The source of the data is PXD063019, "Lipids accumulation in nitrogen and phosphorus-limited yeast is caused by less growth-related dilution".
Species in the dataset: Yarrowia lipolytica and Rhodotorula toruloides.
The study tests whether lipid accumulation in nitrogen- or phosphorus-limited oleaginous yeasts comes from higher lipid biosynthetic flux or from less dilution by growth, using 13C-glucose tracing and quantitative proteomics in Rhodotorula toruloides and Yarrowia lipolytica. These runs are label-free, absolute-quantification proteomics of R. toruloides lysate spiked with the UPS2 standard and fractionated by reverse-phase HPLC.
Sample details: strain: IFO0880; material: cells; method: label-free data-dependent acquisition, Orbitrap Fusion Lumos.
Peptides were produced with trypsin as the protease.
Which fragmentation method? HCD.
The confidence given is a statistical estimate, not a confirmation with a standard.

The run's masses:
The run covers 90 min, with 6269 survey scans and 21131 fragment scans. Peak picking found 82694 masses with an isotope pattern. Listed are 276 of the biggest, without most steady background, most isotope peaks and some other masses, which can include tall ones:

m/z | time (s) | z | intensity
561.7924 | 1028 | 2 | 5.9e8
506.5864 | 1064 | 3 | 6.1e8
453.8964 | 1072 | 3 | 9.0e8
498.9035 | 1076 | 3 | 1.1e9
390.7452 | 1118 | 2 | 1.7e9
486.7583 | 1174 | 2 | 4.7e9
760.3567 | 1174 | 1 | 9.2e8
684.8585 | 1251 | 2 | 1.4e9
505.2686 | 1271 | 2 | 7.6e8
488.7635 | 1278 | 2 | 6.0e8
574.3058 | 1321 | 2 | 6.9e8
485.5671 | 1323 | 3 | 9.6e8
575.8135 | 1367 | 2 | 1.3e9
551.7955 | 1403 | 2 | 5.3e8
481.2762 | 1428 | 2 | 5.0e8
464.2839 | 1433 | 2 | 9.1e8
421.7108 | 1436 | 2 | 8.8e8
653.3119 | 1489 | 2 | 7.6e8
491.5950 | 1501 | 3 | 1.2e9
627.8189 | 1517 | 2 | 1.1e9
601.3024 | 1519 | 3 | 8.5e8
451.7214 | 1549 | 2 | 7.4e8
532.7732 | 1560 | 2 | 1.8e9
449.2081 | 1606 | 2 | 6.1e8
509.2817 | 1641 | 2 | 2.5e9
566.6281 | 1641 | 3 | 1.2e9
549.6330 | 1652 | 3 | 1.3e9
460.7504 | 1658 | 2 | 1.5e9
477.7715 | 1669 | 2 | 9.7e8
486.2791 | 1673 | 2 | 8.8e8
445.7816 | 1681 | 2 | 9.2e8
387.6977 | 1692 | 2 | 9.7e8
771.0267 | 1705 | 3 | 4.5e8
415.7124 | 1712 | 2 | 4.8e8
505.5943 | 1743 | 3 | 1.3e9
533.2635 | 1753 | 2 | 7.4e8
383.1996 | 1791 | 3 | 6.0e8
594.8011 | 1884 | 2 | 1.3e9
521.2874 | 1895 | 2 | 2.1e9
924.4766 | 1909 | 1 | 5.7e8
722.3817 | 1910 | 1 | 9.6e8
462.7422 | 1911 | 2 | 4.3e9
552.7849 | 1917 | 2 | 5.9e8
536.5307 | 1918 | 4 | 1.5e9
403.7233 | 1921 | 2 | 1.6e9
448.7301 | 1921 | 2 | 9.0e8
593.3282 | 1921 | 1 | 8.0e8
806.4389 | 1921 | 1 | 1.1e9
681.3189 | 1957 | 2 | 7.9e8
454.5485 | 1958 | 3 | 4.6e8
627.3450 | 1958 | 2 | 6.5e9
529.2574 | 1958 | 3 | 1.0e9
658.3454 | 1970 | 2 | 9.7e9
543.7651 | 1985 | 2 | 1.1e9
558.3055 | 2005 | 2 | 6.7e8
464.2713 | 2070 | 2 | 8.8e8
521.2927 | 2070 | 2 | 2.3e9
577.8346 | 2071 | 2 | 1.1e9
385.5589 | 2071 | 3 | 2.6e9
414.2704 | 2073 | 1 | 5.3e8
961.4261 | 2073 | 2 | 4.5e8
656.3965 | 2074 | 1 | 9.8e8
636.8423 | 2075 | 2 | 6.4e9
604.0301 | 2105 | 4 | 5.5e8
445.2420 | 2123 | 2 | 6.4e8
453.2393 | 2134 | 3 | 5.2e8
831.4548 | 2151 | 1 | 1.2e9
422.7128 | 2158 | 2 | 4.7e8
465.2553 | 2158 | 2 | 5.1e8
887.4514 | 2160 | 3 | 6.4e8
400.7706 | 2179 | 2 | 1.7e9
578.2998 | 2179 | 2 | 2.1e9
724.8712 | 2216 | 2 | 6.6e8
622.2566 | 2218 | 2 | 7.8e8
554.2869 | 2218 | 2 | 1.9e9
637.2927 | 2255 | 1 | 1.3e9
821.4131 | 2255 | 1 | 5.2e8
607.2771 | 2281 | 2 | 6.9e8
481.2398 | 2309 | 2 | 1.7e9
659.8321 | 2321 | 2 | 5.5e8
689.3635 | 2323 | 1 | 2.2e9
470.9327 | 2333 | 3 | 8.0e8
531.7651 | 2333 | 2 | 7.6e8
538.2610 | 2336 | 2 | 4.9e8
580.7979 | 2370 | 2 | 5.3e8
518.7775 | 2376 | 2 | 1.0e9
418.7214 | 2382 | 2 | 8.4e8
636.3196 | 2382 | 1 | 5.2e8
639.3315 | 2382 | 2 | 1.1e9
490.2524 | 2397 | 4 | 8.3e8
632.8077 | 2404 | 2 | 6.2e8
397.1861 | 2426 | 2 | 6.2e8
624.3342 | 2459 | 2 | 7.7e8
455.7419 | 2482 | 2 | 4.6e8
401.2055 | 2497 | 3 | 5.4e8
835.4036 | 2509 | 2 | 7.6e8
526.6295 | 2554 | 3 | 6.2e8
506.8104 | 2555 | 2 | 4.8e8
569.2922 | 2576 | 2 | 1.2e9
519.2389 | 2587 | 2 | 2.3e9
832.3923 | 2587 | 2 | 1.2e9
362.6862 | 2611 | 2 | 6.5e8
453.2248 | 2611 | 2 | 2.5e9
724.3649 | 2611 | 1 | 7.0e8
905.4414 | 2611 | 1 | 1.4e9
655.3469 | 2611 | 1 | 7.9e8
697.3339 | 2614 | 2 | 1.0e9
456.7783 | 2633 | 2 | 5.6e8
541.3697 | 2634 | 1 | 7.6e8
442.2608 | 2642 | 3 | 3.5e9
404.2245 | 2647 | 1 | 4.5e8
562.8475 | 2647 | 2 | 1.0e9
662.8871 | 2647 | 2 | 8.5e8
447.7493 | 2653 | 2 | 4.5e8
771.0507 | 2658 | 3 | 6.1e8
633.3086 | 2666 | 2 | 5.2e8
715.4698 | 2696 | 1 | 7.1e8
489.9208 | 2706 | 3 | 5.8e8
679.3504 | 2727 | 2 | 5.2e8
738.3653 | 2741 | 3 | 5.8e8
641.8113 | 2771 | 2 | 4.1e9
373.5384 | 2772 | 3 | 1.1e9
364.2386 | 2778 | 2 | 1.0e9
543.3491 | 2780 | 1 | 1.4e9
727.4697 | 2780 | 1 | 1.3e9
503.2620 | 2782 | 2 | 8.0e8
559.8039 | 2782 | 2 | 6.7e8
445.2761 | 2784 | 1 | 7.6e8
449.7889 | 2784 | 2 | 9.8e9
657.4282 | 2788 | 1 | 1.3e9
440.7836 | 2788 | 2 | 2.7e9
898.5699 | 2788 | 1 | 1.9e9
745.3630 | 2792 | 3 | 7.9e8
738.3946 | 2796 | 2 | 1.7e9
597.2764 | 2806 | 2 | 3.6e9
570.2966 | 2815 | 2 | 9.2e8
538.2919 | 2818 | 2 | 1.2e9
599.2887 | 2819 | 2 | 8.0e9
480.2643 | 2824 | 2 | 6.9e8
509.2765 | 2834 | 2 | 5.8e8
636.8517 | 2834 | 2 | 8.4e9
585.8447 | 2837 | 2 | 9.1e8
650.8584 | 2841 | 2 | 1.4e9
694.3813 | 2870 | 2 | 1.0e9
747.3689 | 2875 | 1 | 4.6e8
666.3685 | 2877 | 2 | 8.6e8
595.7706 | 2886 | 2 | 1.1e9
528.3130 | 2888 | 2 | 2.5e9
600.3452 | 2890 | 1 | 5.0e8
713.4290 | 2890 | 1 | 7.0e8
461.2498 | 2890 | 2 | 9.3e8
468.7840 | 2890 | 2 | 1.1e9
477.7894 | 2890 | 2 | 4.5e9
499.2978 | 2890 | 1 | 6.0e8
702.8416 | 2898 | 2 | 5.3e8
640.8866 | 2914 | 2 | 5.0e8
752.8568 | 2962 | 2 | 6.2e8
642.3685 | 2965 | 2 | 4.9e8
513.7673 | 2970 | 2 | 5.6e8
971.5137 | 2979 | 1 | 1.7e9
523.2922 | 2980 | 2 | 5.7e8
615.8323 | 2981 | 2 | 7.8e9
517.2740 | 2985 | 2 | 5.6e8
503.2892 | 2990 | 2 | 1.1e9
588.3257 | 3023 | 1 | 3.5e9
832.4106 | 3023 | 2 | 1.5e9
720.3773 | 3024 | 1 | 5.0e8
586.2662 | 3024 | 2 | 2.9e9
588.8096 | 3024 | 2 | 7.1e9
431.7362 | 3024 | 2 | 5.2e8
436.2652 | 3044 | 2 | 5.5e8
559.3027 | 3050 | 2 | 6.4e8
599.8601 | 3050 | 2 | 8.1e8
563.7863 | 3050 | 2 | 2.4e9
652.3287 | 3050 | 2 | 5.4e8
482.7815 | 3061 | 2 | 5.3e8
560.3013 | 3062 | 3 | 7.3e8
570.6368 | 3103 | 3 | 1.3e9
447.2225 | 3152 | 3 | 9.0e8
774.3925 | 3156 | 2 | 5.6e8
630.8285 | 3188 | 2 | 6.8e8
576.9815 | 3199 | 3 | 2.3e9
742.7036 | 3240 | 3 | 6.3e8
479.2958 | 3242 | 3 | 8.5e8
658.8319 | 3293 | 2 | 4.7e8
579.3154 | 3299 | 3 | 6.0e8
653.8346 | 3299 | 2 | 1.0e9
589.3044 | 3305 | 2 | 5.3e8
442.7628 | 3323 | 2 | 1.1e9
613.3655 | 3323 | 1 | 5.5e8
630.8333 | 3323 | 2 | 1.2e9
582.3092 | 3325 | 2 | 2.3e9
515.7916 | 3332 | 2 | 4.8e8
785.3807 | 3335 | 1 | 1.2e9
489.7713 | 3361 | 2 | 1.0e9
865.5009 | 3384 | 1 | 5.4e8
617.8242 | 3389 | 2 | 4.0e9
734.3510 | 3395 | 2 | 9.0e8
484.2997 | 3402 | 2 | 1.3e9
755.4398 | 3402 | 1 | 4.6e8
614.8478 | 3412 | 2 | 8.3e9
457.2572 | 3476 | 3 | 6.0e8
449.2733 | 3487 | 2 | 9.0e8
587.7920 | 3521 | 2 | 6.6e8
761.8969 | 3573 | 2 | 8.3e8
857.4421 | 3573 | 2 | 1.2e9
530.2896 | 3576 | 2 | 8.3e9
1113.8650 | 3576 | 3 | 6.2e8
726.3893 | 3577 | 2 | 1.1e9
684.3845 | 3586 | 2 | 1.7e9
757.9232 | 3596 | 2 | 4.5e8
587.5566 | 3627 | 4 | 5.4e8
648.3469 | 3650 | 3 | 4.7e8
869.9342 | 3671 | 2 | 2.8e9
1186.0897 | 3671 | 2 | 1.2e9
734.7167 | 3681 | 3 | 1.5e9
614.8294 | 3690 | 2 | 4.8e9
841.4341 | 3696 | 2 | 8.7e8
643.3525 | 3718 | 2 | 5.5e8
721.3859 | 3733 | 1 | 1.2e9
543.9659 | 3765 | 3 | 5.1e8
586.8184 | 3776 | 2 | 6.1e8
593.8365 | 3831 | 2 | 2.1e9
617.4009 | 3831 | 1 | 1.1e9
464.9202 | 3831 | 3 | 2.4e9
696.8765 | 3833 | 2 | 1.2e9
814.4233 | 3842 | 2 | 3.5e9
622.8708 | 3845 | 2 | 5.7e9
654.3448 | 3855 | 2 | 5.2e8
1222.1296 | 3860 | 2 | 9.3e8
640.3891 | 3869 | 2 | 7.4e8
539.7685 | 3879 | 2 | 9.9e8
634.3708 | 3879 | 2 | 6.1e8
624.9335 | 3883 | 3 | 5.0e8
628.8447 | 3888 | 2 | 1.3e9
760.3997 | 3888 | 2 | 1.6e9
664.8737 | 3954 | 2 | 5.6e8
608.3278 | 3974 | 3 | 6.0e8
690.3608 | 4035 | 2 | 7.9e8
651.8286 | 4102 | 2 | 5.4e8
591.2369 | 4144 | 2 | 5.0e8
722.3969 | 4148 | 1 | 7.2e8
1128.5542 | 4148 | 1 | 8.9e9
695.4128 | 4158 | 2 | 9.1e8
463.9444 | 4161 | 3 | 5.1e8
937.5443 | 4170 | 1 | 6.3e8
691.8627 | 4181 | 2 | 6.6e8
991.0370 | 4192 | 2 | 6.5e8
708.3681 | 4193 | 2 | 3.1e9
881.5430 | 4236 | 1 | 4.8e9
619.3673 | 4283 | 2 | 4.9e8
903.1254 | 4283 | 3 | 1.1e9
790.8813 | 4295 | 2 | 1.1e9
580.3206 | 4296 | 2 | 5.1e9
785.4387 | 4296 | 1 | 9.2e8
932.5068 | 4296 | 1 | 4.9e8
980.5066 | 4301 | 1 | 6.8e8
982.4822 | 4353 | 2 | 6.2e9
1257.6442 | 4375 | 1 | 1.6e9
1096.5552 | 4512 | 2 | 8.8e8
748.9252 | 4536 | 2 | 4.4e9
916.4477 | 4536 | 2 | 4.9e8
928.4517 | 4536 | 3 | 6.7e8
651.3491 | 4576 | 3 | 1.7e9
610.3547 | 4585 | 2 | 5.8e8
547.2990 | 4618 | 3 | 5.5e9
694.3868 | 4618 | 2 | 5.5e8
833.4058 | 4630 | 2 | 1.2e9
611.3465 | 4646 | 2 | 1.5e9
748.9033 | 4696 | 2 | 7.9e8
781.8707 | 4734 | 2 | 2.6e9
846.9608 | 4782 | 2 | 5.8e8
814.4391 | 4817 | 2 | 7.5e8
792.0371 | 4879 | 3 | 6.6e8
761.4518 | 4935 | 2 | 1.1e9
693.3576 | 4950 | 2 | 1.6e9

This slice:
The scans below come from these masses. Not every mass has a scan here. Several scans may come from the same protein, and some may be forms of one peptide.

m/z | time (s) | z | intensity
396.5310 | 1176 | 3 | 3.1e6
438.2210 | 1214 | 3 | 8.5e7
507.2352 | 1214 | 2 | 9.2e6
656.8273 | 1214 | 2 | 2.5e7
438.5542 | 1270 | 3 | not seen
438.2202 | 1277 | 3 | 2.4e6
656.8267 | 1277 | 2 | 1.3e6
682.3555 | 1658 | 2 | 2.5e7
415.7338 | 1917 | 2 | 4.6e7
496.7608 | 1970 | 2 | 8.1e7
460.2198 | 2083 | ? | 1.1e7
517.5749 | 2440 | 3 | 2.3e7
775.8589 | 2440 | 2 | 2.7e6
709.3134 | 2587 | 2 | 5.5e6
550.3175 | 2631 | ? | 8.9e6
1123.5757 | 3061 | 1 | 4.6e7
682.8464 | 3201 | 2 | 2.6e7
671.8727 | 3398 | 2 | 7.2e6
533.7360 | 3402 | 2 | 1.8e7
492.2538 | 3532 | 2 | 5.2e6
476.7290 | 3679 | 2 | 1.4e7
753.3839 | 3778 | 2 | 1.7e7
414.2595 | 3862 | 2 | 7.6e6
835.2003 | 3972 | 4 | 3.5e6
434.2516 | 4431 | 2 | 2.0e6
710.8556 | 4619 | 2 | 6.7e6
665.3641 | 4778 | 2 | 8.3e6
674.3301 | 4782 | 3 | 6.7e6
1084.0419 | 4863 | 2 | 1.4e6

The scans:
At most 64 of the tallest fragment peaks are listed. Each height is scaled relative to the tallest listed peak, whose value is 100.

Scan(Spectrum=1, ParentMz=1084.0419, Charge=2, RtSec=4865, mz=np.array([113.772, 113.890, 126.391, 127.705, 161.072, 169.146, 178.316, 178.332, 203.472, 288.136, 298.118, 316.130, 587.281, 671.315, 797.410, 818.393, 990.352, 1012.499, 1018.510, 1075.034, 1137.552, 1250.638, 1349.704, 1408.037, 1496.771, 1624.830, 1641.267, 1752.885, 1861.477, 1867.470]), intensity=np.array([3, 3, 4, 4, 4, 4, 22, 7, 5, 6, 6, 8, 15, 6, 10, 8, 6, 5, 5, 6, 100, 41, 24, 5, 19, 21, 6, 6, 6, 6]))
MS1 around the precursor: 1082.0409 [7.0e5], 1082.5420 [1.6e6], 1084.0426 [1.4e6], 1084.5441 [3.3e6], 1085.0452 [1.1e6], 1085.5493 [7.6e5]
Identified fragments: 587.281 y5, 797.410 y7 +PI, 1137.552 y10 +PNE, 1250.638 y11 +L, 1349.704 y12 +V, 1496.771 y13 +F, 1624.830 y15 +GA, 1752.885 y16 +Q, 316.130 b2 +EW, 671.315 b6, 298.118 b2-H2O, 288.136 a2, 1075.034 precursor-H2O 2+
Best hit: EWVQGAFVLPNEPIPDEAR
Conf.: 99%
From: Endonuclease (FGENESH: predicted gene_4.108, A0A0K3CH10)

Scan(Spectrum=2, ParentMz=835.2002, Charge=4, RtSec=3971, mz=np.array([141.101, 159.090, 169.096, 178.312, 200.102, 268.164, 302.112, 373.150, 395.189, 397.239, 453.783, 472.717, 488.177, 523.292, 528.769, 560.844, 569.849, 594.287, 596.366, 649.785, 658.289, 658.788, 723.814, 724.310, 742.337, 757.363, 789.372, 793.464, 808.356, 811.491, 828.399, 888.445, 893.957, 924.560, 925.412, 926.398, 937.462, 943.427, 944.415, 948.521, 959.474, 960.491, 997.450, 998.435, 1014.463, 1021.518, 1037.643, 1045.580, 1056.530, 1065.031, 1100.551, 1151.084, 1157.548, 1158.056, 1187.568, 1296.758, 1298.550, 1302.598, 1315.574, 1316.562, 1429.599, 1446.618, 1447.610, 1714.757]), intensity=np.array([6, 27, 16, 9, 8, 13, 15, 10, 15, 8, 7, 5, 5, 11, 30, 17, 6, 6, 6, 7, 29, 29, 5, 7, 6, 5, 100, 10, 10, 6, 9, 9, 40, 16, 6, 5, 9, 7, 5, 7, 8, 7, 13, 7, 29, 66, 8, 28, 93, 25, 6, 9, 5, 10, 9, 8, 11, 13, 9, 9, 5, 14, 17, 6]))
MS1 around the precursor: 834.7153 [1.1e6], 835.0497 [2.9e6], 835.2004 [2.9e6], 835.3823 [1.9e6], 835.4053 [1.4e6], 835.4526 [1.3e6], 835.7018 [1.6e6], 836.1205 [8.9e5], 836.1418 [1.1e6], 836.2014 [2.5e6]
Identified fragments: 948.521 y8, 1045.580 y9 +P, 523.292 y9 2+, 893.957 y17 2+, 937.462 y18 2+ +S, 1021.518 y20 2+ +PA, 1065.031 y21 2+ +S, 1100.551 y22 2+ +A, 1151.084 y23 2+ +T, 924.560 b9, 1037.643 b10 +L, 569.849 b11 2+ +T, 1296.758 b13 +AS, 793.464 b8-H2O, 397.239 b8-H2O 2+, 453.783 b9-H2O 2+, 560.844 b11-H2O 2+, 596.366 b12-H2O 2+, 200.102 int. GAA
Best hit: RLIQGAATLLTASPASPPSSSASQPPSPELHLR
Conf.: 90%
From: General negative regulator of transcription subunit 1 (Rt10032_c17g5878, A0A511KNE0)

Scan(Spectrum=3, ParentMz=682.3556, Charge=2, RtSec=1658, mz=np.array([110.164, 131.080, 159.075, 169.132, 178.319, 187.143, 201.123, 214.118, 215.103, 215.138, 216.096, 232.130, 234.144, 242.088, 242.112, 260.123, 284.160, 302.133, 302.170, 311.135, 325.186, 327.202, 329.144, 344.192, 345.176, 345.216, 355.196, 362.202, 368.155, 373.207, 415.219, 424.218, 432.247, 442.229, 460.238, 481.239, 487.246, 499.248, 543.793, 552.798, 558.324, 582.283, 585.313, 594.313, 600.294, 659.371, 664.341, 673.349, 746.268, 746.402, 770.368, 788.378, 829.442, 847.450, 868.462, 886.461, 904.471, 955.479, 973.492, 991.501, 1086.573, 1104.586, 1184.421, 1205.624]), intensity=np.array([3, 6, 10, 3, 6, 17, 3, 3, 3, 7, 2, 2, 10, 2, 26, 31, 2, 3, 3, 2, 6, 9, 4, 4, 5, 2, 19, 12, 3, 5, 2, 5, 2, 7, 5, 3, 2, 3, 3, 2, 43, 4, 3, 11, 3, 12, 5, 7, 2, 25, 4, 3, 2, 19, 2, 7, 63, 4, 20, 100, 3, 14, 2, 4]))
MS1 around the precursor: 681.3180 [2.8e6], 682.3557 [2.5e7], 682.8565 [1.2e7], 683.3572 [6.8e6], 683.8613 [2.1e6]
Identified fragments: 234.144 y2 +SK, 362.202 y3 +Q, 558.324 y5 +PV, 659.371 y6 +T, 746.402 y7 +S, 847.450 y8 +T, 904.471 y9 +G, 991.501 y10 +S, 1104.586 y11 +L, 552.798 y11 2+, 1205.624 y12 +T, 159.075 b2 +SA, 260.123 b3 +T, 373.207 b4 +L, 460.238 b5 +S, 344.192 y3-H2O, 345.176 y3-NH3, 829.442 y8-H2O, 415.219 y8-H2O 2+, 886.461 y9-H2O, 973.492 y10-H2O, 487.246 y10-H2O 2+, 1086.573 y11-H2O, 543.793 y11-H2O 2+, 594.313 y12-H2O 2+, 242.112 b3-H2O, 355.196 b4-H2O, 442.229 b5-H2O, 499.248 b6-H2O, 600.294 b7-H2O, 788.378 b9-H2O, 131.080 a2, 232.130 a3, 673.349 precursor-H2O 2+, 187.143 int. TL-CO, 201.123 int. LS, 215.138 int. TL, 216.096 int. QS, 284.160 int. TLS-H2O, 302.170 int. TLS, 325.186 int. PVQ
Best hit: SATLSGTSTPVQSK
Conf.: 99%
From: G-patch domain-containing protein (AAT19DRAFT_10807, A0A2S9ZY14)

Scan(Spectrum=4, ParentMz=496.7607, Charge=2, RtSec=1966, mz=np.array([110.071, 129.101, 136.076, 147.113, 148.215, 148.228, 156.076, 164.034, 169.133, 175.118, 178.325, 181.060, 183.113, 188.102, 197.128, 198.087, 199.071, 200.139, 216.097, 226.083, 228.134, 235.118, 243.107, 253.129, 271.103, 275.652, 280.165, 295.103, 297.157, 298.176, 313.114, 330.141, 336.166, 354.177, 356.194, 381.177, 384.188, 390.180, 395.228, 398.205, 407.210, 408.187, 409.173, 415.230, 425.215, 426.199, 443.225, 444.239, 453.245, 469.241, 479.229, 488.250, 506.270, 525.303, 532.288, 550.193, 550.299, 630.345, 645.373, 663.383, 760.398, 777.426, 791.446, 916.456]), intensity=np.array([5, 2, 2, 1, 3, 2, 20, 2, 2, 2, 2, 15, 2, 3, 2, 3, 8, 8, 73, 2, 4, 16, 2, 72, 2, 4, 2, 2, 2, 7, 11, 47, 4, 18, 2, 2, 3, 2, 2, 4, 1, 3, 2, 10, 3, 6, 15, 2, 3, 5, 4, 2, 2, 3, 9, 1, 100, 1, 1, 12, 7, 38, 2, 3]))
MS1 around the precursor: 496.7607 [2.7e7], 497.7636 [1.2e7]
Identified fragments: 156.076 y1 +H, 253.129 y2 +P, 354.177 y3 +T, 453.245 y4 +V, 550.299 y5 +P, 275.652 y5 2+, 663.383 y6 +L, 777.426 y7 +N, 216.097 b2 +SQ, 330.141 b3 +N, 443.225 b4 +L, 235.118 y2-H2O, 336.166 y3-H2O, 532.288 y5-H2O, 645.373 y6-H2O, 760.398 y7-NH3, 444.239 y8-H2O 2+, 198.087 b2-H2O, 199.071 b2-NH3, 313.114 b3-NH3, 425.215 b4-H2O, 426.199 b4-NH3, 188.102 a2, 415.230 a4, 488.250 precursor-NH3 2+, 169.133 int. PV-CO, 197.128 int. PV, 200.139 int. NL-CO, 228.134 int. NL, 243.107 int. QN, 280.165 int. PVT-H2O, 298.176 int. PVT, 356.194 int. QNL, 395.228 int. PVTP, 110.071 immonium H
Best hit: SQNLPVTPH
Conf.: 99%
From: Actin-related protein Arp4p (FGENESH: predicted gene_12.197, A0A0K3CSL1)

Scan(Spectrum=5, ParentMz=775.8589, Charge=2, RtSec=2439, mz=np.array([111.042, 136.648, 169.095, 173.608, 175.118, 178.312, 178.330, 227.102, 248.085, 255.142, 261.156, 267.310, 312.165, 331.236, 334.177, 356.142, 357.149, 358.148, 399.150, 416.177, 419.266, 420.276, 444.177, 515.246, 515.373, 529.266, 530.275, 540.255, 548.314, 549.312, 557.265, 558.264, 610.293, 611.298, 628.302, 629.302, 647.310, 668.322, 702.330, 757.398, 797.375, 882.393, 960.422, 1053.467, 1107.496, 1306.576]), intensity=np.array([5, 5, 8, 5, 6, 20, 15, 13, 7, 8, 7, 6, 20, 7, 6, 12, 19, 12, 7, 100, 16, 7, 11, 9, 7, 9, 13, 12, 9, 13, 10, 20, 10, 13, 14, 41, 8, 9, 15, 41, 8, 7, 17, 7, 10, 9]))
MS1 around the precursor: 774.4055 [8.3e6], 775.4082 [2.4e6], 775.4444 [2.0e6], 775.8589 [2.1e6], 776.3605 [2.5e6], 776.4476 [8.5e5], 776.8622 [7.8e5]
Identified fragments: 175.118 y1 +R, 611.298 y6, 668.322 y7 +G, 797.375 y8 +E, 960.422 y9 +Y, 1107.496 y10 +F, 1306.576 y12 +AQ, 702.330 y13 2+ +P
Best hit: FPAQFYEGNAGGHR
Conf.: 90%
From: BY PROTMAP: gi|472582353|gb|EMS20045.1| calcofluor white hypersensitive protein [Rhodosporidium toruloides NP11] gi|647400258|emb|CDR45558.1| RHTO0S11e01970g1_1 [Rhodosporidium toruloides] (FGENESH: predicted gene_3.70, A0A0K3CA62)

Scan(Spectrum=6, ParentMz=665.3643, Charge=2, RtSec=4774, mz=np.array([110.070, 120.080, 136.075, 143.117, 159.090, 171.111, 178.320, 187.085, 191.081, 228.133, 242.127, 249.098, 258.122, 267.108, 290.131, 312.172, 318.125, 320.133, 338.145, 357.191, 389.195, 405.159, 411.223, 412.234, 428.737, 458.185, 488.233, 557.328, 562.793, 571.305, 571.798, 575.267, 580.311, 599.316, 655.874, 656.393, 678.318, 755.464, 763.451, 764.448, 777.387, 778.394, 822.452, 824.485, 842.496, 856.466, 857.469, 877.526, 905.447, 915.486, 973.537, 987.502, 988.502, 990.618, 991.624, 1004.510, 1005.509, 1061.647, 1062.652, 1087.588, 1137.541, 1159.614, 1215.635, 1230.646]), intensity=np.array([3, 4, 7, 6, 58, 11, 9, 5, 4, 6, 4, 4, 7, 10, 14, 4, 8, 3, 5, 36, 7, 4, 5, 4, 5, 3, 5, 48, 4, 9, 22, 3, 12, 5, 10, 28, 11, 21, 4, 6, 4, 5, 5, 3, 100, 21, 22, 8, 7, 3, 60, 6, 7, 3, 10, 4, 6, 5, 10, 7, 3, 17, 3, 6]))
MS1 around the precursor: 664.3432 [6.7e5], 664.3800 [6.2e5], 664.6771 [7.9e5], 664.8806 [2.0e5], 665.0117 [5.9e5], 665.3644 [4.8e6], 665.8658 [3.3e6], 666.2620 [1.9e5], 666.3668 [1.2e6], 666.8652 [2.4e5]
Identified fragments: 557.328 y5, 656.393 y6 +V, 755.464 y7 +V, 842.496 y8 +S, 973.537 y9 +M, 1159.614 y10 +W, 580.311 y10 2+, 1230.646 y11 +A, 171.111 b2 +VA, 357.191 b3 +W, 488.233 b4 +M, 575.267 b5 +S, 824.485 y8-H2O, 571.305 y10-H2O 2+, 571.798 y10-NH3 2+, 143.117 a2, 258.122 int. AW, 290.131 int. WM-CO, 318.125 int. WM, 405.159 int. WMS, 411.223 int. PALE, 159.090 immonium W
Best hit: VAWMSVVPALEK
Conf.: 99%
From: Anaphase-promoting complex subunit 4 (FGENESH: predicted gene_9.238, A0A0K3CPB4)
Another precursor seems to contribute: HDAPGSLVQVMPTSIWPR (3+, m/z 664.34): 678.318 b7, 777.387 b8, 856.466 y7, 905.447 b9, 987.502 y8, 1004.510 b10

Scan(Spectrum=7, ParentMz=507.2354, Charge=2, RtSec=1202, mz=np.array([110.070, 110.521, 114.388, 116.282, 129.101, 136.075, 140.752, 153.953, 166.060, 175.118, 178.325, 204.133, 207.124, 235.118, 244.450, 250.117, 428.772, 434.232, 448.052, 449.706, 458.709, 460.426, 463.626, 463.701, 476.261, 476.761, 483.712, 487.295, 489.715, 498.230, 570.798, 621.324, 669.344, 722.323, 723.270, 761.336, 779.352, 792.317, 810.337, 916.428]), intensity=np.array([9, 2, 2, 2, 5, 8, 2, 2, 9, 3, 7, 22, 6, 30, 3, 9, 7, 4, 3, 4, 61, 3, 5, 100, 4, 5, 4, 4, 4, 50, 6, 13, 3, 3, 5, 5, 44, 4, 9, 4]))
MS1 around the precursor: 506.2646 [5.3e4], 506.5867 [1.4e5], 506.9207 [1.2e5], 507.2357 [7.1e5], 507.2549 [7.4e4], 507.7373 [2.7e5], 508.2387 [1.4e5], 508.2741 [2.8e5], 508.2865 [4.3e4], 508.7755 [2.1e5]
Identified fragments: 204.133 y2 +GK, 722.323 y8, 779.352 y9 +G, 916.428 y10 +H, 458.709 y10 2+, 235.118 b2 +PH, 810.337 b9, 129.101 y1-H2O, 761.336 y9-H2O, 449.706 y10-H2O 2+, 792.317 b9-H2O, 207.124 a2, 498.230 precursor-H2O 2+, 110.070 immonium H
Best hit: PHGSSGATDGK
Conf.: 60%
From: Endonuclease (FGENESH: predicted gene_4.108, A0A0K3CH10), if the peptide is right

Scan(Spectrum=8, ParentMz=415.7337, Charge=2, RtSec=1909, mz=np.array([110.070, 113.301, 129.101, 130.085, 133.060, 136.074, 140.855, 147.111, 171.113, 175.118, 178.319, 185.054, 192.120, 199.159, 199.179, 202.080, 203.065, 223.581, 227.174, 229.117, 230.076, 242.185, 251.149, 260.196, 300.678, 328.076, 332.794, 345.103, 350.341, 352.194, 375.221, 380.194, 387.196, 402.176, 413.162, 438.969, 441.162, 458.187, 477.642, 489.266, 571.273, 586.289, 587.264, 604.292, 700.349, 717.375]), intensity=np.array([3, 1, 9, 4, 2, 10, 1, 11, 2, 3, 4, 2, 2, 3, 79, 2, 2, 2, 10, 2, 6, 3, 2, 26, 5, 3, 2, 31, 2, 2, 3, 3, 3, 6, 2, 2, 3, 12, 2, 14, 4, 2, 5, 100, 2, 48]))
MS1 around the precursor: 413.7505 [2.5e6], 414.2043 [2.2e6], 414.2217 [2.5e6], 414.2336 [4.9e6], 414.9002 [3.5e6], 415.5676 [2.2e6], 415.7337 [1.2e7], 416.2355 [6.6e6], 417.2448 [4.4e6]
Identified fragments: 147.111 y1 +K, 260.196 y2 +L, 375.221 y3 +D, 489.266 y4 +N, 604.292 y5 +D, 717.375 y6 +I, 227.174 b2 +LI, 571.273 b5 +DND, 129.101 y1-H2O, 130.085 y1-NH3, 242.185 y2-H2O, 586.289 y5-H2O, 587.264 y5-NH3, 700.349 y6-NH3, 199.179 a2, 202.080 int. DN-CO, 229.117 int. ID, 230.076 int. DN, 345.103 int. DND, 458.187 int. IDND
Best hit: LIDNDLK
Conf.: 99%
From: 26S proteasome regulatory subunit 6A (RHTO0S_34e00474g, A0A061BK70)

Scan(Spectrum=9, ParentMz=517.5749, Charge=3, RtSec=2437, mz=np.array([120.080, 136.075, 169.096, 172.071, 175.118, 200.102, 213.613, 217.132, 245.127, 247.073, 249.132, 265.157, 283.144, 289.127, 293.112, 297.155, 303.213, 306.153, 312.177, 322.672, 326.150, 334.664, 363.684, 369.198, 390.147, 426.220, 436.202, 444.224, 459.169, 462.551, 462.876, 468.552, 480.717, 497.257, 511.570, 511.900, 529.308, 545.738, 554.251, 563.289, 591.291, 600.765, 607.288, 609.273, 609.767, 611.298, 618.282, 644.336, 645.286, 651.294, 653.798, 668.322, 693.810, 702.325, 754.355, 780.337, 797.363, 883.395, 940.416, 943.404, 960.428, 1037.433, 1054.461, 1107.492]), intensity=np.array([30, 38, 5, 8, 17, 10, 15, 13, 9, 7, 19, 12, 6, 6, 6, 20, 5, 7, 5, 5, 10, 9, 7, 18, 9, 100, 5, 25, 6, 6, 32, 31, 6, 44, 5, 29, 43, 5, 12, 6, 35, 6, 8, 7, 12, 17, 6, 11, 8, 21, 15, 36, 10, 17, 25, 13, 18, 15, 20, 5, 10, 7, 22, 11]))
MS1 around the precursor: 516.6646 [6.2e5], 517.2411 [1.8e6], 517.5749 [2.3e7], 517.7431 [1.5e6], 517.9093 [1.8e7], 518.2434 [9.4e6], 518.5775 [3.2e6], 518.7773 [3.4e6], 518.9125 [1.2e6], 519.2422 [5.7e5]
The same neutral mass as scan 5, at another charge and at about the same time. Shared peaks include that scan's y1, y6, y7, y8, y9, y10 and y13 2+.
Identified fragments: 175.118 y1 +R, 312.177 y2 +H, 369.198 y3 +G, 426.220 y4 +G, 213.613 y4 2+, 497.257 y5 +A, 249.132 y5 2+, 611.298 y6 +N, 306.153 y6 2+, 668.322 y7 +G, 334.664 y7 2+, 797.363 y8 +E, 960.428 y9 +Y, 480.717 y9 2+, 1107.492 y10 +F, 554.251 y10 2+, 618.282 y11 2+ +Q, 653.798 y12 2+ +A, 436.202 y12 3+, 702.325 y13 2+ +P, 468.552 y13 3+, 245.127 b2 +FP, 444.224 b4 +AQ, 591.291 b5 +F, 754.355 b6 +Y, 883.395 b7 +E, 940.416 b8 +G, 1054.461 b9 +N, 651.294 y7-NH3, 326.150 y7-NH3 2+, 780.337 y8-NH3, 943.404 y9-NH3, 545.738 y10-NH3 2+, 609.273 y11-H2O 2+, 609.767 y11-NH3 2+, 645.286 y12-NH3 2+, 693.810 y13-NH3 2+, 1037.433 b9-NH3, 217.132 a2, 511.570 precursor-H2O 3+, 511.900 precursor-NH3 3+, 169.096 int. PA, 172.071 int. GN, 200.102 int. AQ, 293.112 int. YE, 297.155 int. PAQ, 607.288 int. PAQFY, 120.080 immonium F, 136.075 immonium Y
Best hit: FPAQFYEGNAGGHR
Conf.: 99%
From: BY PROTMAP: gi|472582353|gb|EMS20045.1| calcofluor white hypersensitive protein [Rhodosporidium toruloides NP11] gi|647400258|emb|CDR45558.1| RHTO0S11e01970g1_1 [Rhodosporidium toruloides] (FGENESH: predicted gene_3.70, A0A0K3CA62)

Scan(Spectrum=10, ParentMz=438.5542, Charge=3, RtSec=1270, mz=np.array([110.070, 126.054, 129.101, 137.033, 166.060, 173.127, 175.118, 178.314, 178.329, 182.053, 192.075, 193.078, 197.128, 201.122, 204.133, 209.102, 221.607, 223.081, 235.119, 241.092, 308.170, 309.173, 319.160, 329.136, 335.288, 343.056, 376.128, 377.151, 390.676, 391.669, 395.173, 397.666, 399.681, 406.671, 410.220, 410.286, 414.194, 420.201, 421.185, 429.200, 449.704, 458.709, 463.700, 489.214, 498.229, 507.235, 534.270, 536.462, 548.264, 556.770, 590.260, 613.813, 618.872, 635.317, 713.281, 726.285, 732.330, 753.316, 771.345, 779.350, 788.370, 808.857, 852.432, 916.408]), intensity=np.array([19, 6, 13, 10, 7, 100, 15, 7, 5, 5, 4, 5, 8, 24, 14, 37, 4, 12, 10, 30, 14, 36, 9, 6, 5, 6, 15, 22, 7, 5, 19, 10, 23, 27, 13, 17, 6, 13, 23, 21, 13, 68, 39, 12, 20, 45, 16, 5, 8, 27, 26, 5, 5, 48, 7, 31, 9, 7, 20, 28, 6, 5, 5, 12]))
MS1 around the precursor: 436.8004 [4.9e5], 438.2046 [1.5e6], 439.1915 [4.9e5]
Identified fragments: 204.133 y2 +GK, 319.160 y3 +D, 420.201 y4 +T, 548.264 y6 +GA, 779.350 y9 +GSS, 916.408 y10 +H, 458.709 y10 2+, 507.235 y11 2+ +P, 556.770 y12 2+ +V, 201.122 b2 +SL, 129.101 y1-H2O, 449.704 y10-H2O 2+, 498.229 y11-H2O 2+, 173.127 a2, 110.070 immonium H
Best hit: SLVPHGSSGATDGK as its M+1 isotope
Conf.: 99%
From: Endonuclease (FGENESH: predicted gene_4.108, A0A0K3CH10)

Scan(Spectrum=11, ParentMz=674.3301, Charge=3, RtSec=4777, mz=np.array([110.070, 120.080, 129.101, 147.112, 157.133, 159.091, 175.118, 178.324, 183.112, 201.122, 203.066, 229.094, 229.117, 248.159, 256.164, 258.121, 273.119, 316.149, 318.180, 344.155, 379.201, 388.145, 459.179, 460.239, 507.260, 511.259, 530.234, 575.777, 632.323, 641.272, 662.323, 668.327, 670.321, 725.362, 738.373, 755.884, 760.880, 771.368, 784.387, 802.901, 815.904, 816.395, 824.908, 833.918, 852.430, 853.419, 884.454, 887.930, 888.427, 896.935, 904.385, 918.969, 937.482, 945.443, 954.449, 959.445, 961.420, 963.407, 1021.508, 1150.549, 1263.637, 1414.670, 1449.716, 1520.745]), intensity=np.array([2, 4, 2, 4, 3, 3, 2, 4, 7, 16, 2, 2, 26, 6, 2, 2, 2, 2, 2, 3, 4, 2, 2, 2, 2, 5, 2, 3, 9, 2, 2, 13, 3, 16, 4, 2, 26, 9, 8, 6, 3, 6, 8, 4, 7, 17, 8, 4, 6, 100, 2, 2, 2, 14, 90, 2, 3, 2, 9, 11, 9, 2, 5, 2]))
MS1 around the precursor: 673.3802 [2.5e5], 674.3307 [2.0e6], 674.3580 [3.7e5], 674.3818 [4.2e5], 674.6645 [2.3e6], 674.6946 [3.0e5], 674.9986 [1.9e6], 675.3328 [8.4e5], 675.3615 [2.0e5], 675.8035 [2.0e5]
Identified fragments: 147.112 y1 +K, 248.159 y2 +T, 379.201 y3 +M, 507.260 y4 +Q, 670.321 y5 +Y, 771.368 y6 +T, 884.454 y7 +L, 1021.508 y8 +H, 511.259 y8 2+, 1150.549 y9 +E, 575.777 y9 2+, 1263.637 y10 +L, 632.323 y10 2+, 1449.716 y11 +W, 725.362 y11 2+, 1520.745 y12 +A, 760.880 y12 2+, 824.908 y13 2+ +Q, 853.419 y14 2+ +G, 896.935 y15 2+ +S, 954.449 y16 2+ +D, 229.117 b2 +ID, 316.149 b3 +S, 129.101 y1-H2O, 815.904 y13-H2O 2+, 816.395 y13-NH3 2+, 887.930 y15-H2O 2+, 888.427 y15-NH3 2+, 945.443 y16-H2O 2+, 201.122 a2, 668.327 precursor-H2O 3+, 203.066 int. DS, 258.121 int. AW, 273.119 int. SGQ, 344.155 int. SGQA, 388.145 int. DSGQ, 110.070 immonium H, 159.091 immonium W
Best hit: IDSGQAWLEHLTYQMTK
Conf.: 99%
From: Acyl-CoA dehydrogenase (FGENESH: predicted gene_8.485, A0A0K3CGH7)

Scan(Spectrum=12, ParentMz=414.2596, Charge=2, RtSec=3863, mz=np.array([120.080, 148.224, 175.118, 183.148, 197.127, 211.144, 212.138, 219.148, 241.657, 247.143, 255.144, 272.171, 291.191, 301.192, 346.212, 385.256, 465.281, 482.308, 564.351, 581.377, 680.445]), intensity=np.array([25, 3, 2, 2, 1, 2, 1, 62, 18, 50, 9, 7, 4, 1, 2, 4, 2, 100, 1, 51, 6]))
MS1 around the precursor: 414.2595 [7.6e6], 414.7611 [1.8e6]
Identified fragments: 175.118 y1 +R, 272.171 y2 +P, 385.256 y3 +L, 482.308 y4 +P, 241.657 y4 2+, 581.377 y5 +V, 291.191 y5 2+, 680.445 y6 +V, 247.143 b2 +FV, 346.212 b3 +V, 255.144 y2-NH3, 465.281 y4-NH3, 564.351 y5-NH3, 219.148 a2, 183.148 int. PL-CO, 197.127 int. VP, 211.144 int. PL, 120.080 immonium F
Best hit: FVVPLPR
Conf.: 99%
From: BY PROTMAP: gi|472582353|gb|EMS20045.1| calcofluor white hypersensitive protein [Rhodosporidium toruloides NP11] gi|647400258|emb|CDR45558.1| RHTO0S11e01970g1_1 [Rhodosporidium toruloides] (FGENESH: predicted gene_3.70, A0A0K3CA62)

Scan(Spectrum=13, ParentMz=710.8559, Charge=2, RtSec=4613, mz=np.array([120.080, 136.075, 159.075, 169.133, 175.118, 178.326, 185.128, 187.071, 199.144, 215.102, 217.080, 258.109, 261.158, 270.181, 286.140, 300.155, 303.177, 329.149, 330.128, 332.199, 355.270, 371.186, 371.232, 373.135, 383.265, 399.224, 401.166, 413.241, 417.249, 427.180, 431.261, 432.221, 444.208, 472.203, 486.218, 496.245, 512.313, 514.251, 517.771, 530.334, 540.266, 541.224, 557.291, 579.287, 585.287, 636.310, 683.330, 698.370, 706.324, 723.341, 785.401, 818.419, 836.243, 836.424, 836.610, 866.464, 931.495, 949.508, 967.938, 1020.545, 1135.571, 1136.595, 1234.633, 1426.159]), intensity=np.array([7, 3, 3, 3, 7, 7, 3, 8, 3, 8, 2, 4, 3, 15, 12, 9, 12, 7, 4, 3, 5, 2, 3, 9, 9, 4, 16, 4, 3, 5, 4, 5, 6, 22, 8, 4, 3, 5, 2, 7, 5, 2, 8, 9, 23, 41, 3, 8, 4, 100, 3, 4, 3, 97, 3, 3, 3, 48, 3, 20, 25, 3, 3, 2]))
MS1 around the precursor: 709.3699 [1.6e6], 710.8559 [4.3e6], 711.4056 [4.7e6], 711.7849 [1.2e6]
Identified fragments: 175.118 y1 +R, 303.177 y2 +Q, 432.221 y3 +E, 579.287 y4 +F, 636.310 y5 +G, 723.341 y6 +S, 836.424 y7 +L, 949.508 y8 +L, 1020.545 y9 +A, 1135.571 y10 +D, 1234.633 y11 +V, 187.071 b2 +AD, 286.140 b3 +V, 401.166 b4 +D, 472.203 b5 +A, 585.287 b6 +L, 698.370 b7 +L, 785.401 b8 +S, 818.419 y7-H2O, 931.495 y8-H2O, 159.075 a2, 444.208 a5, 557.291 a6, 185.128 int. AL, 215.102 int. DV, 258.109 int. EQ, 300.155 int. DAL, 330.128 int. DVD, 399.224 int. VDAL, 413.241 int. DALL, 120.080 immonium F
Best hit: ADVDALLSGFEQR
Conf.: 99%
From: Putative modular polyketide synthase (AAT19DRAFT_13147, A0A2T0ADN8)

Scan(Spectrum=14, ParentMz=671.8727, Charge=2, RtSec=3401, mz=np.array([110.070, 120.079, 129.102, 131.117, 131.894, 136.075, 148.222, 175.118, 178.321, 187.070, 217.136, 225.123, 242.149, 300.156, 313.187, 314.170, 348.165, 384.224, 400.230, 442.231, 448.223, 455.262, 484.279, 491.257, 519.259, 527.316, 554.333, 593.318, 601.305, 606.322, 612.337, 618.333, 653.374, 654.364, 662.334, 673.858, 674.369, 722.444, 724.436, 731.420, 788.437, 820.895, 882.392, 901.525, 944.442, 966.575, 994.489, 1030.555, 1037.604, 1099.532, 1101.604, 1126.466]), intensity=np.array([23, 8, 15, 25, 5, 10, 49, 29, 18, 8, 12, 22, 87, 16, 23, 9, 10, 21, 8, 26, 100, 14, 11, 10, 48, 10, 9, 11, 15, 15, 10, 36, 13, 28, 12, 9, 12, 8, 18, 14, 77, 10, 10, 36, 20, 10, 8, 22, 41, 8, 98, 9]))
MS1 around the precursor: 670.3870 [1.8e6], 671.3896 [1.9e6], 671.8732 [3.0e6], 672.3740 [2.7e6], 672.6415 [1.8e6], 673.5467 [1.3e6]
Identified fragments: 448.223 y4, 519.259 y5 +A, 618.333 y6 +V, 731.420 y7 +I, 788.437 y8 +G, 901.525 y9 +L, 1030.555 y10 +E, 1101.604 y11 +A, 242.149 b2 +LQ, 313.187 b3 +A, 442.231 b4 +E, 612.337 b6 +LG, 129.102 y1-H2O, 384.224 y4-CH4SO, 455.262 y5-CH4SO, 554.333 y6-CH4SO, 601.305 y6-NH3, 724.436 y8-CH4SO, 1037.604 y11-CH4SO, 606.322 y12-H2O 2+, 225.123 b2-NH3, 300.156 int. ELG, 314.170 int. AEL
Best hit: LQAELGIVAPGM[+15.9949]K
Conf.: 99%
From: Actin-related protein Arp4p (FGENESH: predicted gene_12.197, A0A0K3CSL1)

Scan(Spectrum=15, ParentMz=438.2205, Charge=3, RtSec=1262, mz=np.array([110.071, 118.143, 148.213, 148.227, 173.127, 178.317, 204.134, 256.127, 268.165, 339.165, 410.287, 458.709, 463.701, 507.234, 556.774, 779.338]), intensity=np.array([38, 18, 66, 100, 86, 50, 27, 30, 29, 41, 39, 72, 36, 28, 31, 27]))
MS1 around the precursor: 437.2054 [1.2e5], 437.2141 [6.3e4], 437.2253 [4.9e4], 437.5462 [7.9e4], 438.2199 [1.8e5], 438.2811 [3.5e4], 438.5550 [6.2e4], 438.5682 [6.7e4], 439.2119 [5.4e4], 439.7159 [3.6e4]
Identified fragments: 204.134 y2 +GK, 458.709 y10 2+, 507.234 y11 2+ +P, 556.774 y12 2+ +V, 173.127 a2, 110.071 immonium H
Best hit: SLVPHGSSGATDGK
Conf.: 90%
From: Endonuclease (FGENESH: predicted gene_4.108, A0A0K3CH10)

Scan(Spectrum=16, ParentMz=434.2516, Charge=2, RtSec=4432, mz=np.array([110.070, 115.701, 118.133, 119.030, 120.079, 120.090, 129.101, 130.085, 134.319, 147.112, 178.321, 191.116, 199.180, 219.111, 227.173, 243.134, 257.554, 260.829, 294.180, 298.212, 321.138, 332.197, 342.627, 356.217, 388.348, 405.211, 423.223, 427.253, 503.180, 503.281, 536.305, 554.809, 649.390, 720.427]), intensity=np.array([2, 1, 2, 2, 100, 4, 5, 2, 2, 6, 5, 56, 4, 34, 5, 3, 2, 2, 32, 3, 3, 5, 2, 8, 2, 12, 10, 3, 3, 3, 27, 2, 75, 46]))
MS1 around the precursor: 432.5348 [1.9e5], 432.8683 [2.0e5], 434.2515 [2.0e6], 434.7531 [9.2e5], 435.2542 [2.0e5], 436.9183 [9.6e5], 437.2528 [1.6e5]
Identified fragments: 147.112 y1 +K, 294.180 y2 +F, 423.223 y3 +E, 536.305 y4 +L, 649.390 y5 +L, 720.427 y6 +A, 219.111 b2 +FA, 332.197 b3 +L, 129.101 y1-H2O, 130.085 y1-NH3, 405.211 y3-H2O, 191.116 a2, 199.180 int. LL-CO, 227.173 int. LL, 243.134 int. LE, 298.212 int. ALL, 356.217 int. LLE, 427.253 int. ALLE, 503.281 int. LLEF, 120.079 immonium F
Best hit: FALLEFK
Conf.: 99%
From: Cytochrome P450 (Rt10032_c02g0945, A0A511K9A8)

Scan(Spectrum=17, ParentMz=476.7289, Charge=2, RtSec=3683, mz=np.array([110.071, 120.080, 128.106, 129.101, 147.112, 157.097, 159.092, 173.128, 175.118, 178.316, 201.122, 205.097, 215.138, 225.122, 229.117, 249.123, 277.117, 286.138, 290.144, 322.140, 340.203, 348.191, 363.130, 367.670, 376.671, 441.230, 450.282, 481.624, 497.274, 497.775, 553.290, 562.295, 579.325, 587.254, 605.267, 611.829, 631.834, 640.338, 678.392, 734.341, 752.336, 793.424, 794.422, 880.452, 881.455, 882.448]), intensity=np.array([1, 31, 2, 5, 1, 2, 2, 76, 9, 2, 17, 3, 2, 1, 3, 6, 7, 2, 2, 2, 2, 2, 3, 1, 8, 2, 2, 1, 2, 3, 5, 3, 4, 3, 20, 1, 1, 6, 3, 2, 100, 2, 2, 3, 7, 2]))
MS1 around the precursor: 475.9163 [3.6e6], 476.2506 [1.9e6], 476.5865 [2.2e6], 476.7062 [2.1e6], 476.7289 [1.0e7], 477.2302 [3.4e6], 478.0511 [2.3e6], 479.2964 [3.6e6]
Identified fragments: none
Best hit: not identified
Seems to contain ions of: FGVELSDVEFRK (3+, m/z 475.92): 147.112 y1, 205.097 b2, 450.282 y3, 579.325 y4, 678.392 y5, 793.424 y6, 880.452 y7

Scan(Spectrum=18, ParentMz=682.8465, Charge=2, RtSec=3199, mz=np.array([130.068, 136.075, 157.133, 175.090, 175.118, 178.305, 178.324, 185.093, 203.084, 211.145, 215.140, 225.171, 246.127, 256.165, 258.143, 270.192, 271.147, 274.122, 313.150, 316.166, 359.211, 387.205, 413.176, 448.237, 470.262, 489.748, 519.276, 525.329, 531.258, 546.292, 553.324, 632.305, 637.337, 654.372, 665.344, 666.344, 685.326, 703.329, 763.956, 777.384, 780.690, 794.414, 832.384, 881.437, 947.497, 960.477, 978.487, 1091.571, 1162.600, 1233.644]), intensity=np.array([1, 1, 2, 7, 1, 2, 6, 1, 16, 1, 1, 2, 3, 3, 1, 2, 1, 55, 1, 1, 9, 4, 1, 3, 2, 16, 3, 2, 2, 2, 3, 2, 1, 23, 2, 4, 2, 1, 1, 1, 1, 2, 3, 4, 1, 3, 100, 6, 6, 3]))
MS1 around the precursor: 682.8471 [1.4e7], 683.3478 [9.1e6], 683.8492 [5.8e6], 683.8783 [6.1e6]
Identified fragments: none
Best hit: unknown

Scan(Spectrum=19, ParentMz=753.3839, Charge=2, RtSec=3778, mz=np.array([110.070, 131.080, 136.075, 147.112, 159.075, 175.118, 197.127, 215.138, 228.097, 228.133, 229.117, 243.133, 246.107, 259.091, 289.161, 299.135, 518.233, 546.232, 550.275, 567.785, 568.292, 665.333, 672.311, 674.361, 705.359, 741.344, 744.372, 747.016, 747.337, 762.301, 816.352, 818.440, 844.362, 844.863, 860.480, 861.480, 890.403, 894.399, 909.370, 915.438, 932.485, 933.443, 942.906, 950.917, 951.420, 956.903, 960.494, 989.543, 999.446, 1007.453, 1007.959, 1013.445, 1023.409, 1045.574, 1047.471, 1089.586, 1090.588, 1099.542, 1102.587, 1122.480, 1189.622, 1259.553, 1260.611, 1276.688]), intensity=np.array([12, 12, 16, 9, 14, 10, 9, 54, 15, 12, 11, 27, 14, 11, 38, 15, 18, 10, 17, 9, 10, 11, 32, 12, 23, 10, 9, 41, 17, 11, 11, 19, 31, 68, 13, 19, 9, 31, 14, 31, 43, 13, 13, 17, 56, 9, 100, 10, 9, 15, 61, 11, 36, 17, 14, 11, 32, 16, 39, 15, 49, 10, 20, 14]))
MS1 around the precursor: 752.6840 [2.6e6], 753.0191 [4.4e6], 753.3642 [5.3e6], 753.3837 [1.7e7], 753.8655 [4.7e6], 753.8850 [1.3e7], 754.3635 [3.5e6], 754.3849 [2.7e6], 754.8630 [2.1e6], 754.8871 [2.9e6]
Identified fragments: 147.112 y1 +K, 705.359 y7, 818.440 y8 +L, 932.485 y9 +N, 1045.574 y10 +L, 1102.587 y11 +G, 1189.622 y12 +S, 674.361 y14 2+ +SA, 159.075 b2 +SA, 246.107 b3 +S, 1260.611 b14, 665.333 y14-H2O 2+, 228.097 b3-H2O, 299.135 b4-H2O, 131.080 a2, 744.372 precursor-H2O 2+
Best hit: SASASGLNLDAMAAVK
Conf.: 99%
From: G-patch domain-containing protein (AAT19DRAFT_10807, A0A2S9ZY14)

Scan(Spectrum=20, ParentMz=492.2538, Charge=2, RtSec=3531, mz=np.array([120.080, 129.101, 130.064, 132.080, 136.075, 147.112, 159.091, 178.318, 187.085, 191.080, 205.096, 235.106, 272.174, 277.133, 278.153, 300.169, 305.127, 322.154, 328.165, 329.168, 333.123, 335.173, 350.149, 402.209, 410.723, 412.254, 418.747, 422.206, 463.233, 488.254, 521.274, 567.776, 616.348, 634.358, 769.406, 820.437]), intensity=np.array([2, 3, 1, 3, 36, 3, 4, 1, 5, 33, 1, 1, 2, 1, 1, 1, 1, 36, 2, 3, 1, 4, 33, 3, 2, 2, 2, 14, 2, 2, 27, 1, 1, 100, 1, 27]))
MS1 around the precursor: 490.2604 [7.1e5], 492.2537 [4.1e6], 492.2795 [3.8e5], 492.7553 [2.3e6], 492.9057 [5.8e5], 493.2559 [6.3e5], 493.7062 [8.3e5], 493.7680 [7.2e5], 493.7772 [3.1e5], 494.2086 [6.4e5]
Identified fragments: 147.112 y1 +K, 278.153 y2 +M, 335.173 y3 +G, 422.206 y4 +S, 521.274 y5 +V, 634.358 y6 +I, 820.437 y7 +W, 410.723 y7 2+, 350.149 b2 +YW, 463.233 b3 +I, 129.101 y1-H2O, 616.348 y6-H2O, 402.209 y7-NH3 2+, 322.154 a2, 272.174 int. WI-CO, 300.169 int. WI, 136.075 immonium Y, 159.091 immonium W
Best hit: YWIVSGMK
Conf.: 99%
From: Acyl-CoA dehydrogenase (FGENESH: predicted gene_8.485, A0A0K3CGH7)

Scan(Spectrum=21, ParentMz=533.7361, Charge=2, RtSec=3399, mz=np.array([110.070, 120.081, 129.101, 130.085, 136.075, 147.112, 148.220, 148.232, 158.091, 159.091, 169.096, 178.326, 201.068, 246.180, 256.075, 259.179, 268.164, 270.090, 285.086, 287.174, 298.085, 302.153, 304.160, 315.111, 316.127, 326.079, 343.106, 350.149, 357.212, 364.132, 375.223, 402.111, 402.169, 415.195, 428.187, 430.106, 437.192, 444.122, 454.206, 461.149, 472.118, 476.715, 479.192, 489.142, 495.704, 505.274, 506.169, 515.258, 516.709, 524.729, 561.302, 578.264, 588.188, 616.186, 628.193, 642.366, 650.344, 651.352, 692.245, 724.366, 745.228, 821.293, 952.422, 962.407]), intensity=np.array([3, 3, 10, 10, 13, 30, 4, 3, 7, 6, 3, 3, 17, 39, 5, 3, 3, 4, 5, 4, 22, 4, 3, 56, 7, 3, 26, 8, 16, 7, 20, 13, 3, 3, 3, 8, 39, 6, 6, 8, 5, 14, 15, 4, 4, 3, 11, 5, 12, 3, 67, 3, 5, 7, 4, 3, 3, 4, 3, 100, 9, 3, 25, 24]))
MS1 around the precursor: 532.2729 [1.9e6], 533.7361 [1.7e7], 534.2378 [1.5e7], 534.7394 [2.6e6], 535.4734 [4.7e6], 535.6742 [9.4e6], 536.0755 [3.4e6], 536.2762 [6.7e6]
Identified fragments: 147.112 y1 +K, 246.180 y2 +V, 375.223 y3 +E, 561.302 y4 +W, 724.366 y5 +Y, 952.422 y6 +C[+125.0477], 476.715 y6 2+, 343.106 b2 +NC[+125.0477], 506.169 b3 +Y, 692.245 b4 +W, 821.293 b5 +E, 129.101 y1-H2O, 130.085 y1-NH3, 357.212 y3-H2O, 326.079 b2-NH3, 489.142 b3-NH3, 315.111 a2, 524.729 precursor-H2O 2+, 316.127 int. WE, 350.149 int. YW, 415.195 int. WEV, 479.192 int. YWE, 136.075 immonium Y, 159.091 immonium W
Best hit: NC[+125.0477]YWEVK
Conf.: 99%
From: Phenylalanine ammonia lyase (FGENESH: predicted gene_1.66, A0A0K3C6W7)

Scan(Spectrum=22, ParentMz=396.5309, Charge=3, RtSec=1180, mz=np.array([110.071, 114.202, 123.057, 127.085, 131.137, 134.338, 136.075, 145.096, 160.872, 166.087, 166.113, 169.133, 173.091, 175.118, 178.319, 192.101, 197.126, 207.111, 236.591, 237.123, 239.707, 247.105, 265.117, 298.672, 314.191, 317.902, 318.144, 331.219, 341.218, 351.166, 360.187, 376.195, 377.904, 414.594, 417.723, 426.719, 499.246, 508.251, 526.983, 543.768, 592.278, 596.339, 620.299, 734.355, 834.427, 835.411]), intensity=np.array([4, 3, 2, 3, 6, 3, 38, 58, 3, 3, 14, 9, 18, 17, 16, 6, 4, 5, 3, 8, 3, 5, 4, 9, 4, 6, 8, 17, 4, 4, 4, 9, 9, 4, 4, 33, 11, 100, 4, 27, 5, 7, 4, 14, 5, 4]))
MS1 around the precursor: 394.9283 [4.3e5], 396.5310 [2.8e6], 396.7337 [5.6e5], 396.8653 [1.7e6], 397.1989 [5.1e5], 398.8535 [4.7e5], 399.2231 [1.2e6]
Identified fragments: 175.118 y1 +R, 331.219 y2 +R, 166.113 y2 2+, 376.195 y6 2+, 426.719 y7 2+ +T, 508.251 y8 2+ +Y, 543.768 y9 2+ +A, 173.091 b2 +TA, 314.191 y2-NH3, 592.278 y4-NH3, 734.355 y6-NH3, 834.427 y7-H2O, 835.411 y7-NH3, 499.246 y8-H2O 2+, 318.144 b3-H2O, 145.096 a2, 237.123 int. YT-CO, 247.105 int. YT-H2O, 265.117 int. YT, 136.075 immonium Y
Best hit: TAYTAAYDRR
Conf.: 99%
From: Endonuclease (FGENESH: predicted gene_4.108, A0A0K3CH10)

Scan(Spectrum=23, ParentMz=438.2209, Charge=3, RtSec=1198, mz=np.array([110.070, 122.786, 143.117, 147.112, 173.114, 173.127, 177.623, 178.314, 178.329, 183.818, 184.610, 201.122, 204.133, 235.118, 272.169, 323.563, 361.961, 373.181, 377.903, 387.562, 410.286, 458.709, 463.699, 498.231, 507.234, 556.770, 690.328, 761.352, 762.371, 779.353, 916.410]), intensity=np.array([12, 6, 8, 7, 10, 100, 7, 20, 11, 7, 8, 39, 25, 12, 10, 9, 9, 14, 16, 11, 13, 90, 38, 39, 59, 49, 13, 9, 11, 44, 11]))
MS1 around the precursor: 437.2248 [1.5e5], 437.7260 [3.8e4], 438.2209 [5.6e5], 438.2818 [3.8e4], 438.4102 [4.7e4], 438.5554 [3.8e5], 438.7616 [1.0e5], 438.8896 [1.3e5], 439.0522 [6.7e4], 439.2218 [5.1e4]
Same precursor as scan 15. The peaks in common include that scan's y2, y10 2+, y11 2+ and y12 2+.
Identified fragments: 147.112 y1 +K, 204.133 y2 +G, 779.353 y9, 916.410 y10 +H, 458.709 y10 2+, 507.234 y11 2+ +P, 556.770 y12 2+ +V, 201.122 b2 +SL, 498.231 y11-H2O 2+, 173.127 a2, 235.118 int. PH, 110.070 immonium H
Best hit: SLVPHGSSGATDGK
Conf.: 90%
From: Endonuclease (FGENESH: predicted gene_4.108, A0A0K3CH10)

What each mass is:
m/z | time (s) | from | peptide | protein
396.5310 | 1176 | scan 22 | TAYTAAYDRR | Endonuclease (A0A0K3CH10)
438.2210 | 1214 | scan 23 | SLVPHGSSGATDGK | Endonuclease (A0A0K3CH10)
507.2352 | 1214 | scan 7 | PHGSSGATDGK (uncertain) | Endonuclease (A0A0K3CH10), if the peptide is right
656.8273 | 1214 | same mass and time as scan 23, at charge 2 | SLVPHGSSGATDGK | Endonuclease (A0A0K3CH10)
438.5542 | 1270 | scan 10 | SLVPHGSSGATDGK as its M+1 isotope | Endonuclease (A0A0K3CH10)
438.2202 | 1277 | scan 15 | SLVPHGSSGATDGK | Endonuclease (A0A0K3CH10)
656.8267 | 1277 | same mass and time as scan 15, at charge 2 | SLVPHGSSGATDGK | Endonuclease (A0A0K3CH10)
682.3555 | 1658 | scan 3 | SATLSGTSTPVQSK | G-patch domain-containing protein (A0A2S9ZY14)
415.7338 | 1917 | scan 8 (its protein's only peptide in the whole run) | LIDNDLK | 26S proteasome regulatory subunit 6A (A0A061BK70) (rests on one peptide)
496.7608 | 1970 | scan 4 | SQNLPVTPH | Actin-related protein Arp4p (A0A0K3CSL1)
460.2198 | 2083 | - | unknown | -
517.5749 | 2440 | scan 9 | FPAQFYEGNAGGHR | BY PROTMAP: gi|472582353|gb|EMS20045.1| calcofluor white hypersensitive protein [Rhodosporidium toruloides NP11] gi|647400258|emb|CDR45558.1| RHTO0S11e01970g1_1 [Rhodosporidium toruloides] (A0A0K3CA62)
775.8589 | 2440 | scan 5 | FPAQFYEGNAGGHR | BY PROTMAP: gi|472582353|gb|EMS20045.1| calcofluor white hypersensitive protein [Rhodosporidium toruloides NP11] gi|647400258|emb|CDR45558.1| RHTO0S11e01970g1_1 [Rhodosporidium toruloides] (A0A0K3CA62)
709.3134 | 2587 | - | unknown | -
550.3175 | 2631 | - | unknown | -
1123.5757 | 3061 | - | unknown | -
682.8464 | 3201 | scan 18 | unknown | -
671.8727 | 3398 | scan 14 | LQAELGIVAPGM[+15.9949]K | Actin-related protein Arp4p (A0A0K3CSL1)
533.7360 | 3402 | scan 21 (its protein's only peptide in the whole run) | NC[+125.0477]YWEVK | Phenylalanine ammonia lyase (A0A0K3C6W7) (rests on one peptide)
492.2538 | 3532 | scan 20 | YWIVSGMK | Acyl-CoA dehydrogenase (A0A0K3CGH7)
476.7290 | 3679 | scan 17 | unknown | -
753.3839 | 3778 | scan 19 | SASASGLNLDAMAAVK | G-patch domain-containing protein (A0A2S9ZY14)
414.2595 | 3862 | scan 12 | FVVPLPR | BY PROTMAP: gi|472582353|gb|EMS20045.1| calcofluor white hypersensitive protein [Rhodosporidium toruloides NP11] gi|647400258|emb|CDR45558.1| RHTO0S11e01970g1_1 [Rhodosporidium toruloides] (A0A0K3CA62)
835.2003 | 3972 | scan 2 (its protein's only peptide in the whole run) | RLIQGAATLLTASPASPPSSSASQPPSPELHLR | General negative regulator of transcription subunit 1 (A0A511KNE0) (rests on one peptide)
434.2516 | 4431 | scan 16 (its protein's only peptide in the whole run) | FALLEFK | Cytochrome P450 (A0A511K9A8) (rests on one peptide)
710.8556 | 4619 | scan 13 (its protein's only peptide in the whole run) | ADVDALLSGFEQR | Putative modular polyketide synthase (A0A2T0ADN8) (rests on one peptide)
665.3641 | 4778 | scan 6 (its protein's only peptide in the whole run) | VAWMSVVPALEK | Anaphase-promoting complex subunit 4 (A0A0K3CPB4) (rests on one peptide)
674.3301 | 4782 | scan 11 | IDSGQAWLEHLTYQMTK | Acyl-CoA dehydrogenase (A0A0K3CGH7)
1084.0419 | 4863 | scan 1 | EWVQGAFVLPNEPIPDEAR | Endonuclease (A0A0K3CH10)

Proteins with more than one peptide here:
- Scans 1, 10, 15, 22 and 23: 3 peptides of Endonuclease (FGENESH: predicted gene_4.108, A0A0K3CH10). These scans cover residues 92-101 and 265-297 of its 360 residues. Scan 7 may belong here too.
- Scans 3 and 19: 2 peptides of G-patch domain-containing protein (AAT19DRAFT_10807, A0A2S9ZY14). These scans cover residues 103-118 and 233-246 of its 338 residues.
- Scans 4 and 14: 2 peptides of Actin-related protein Arp4p (FGENESH: predicted gene_12.197, A0A0K3CSL1). These scans cover residues 200-208 and 377-389 of its 948 residues.
- Scans 5, 9 and 12: 2 peptides of BY PROTMAP: gi|472582353|gb|EMS20045.1| calcofluor white hypersensitive protein [Rhodosporidium toruloides NP11] gi|647400258|emb|CDR45558.1| RHTO0S11e01970g1_1 [Rhodosporidium toruloides] (FGENESH: predicted gene_3.70, A0A0K3CA62). These scans cover residues 958-964 and 1046-1059 of its 1104 residues.
- Scans 11 and 20: 2 peptides of Acyl-CoA dehydrogenase (FGENESH: predicted gene_8.485, A0A0K3CGH7). These scans cover residues 277-284 and 417-433 of its 520 residues.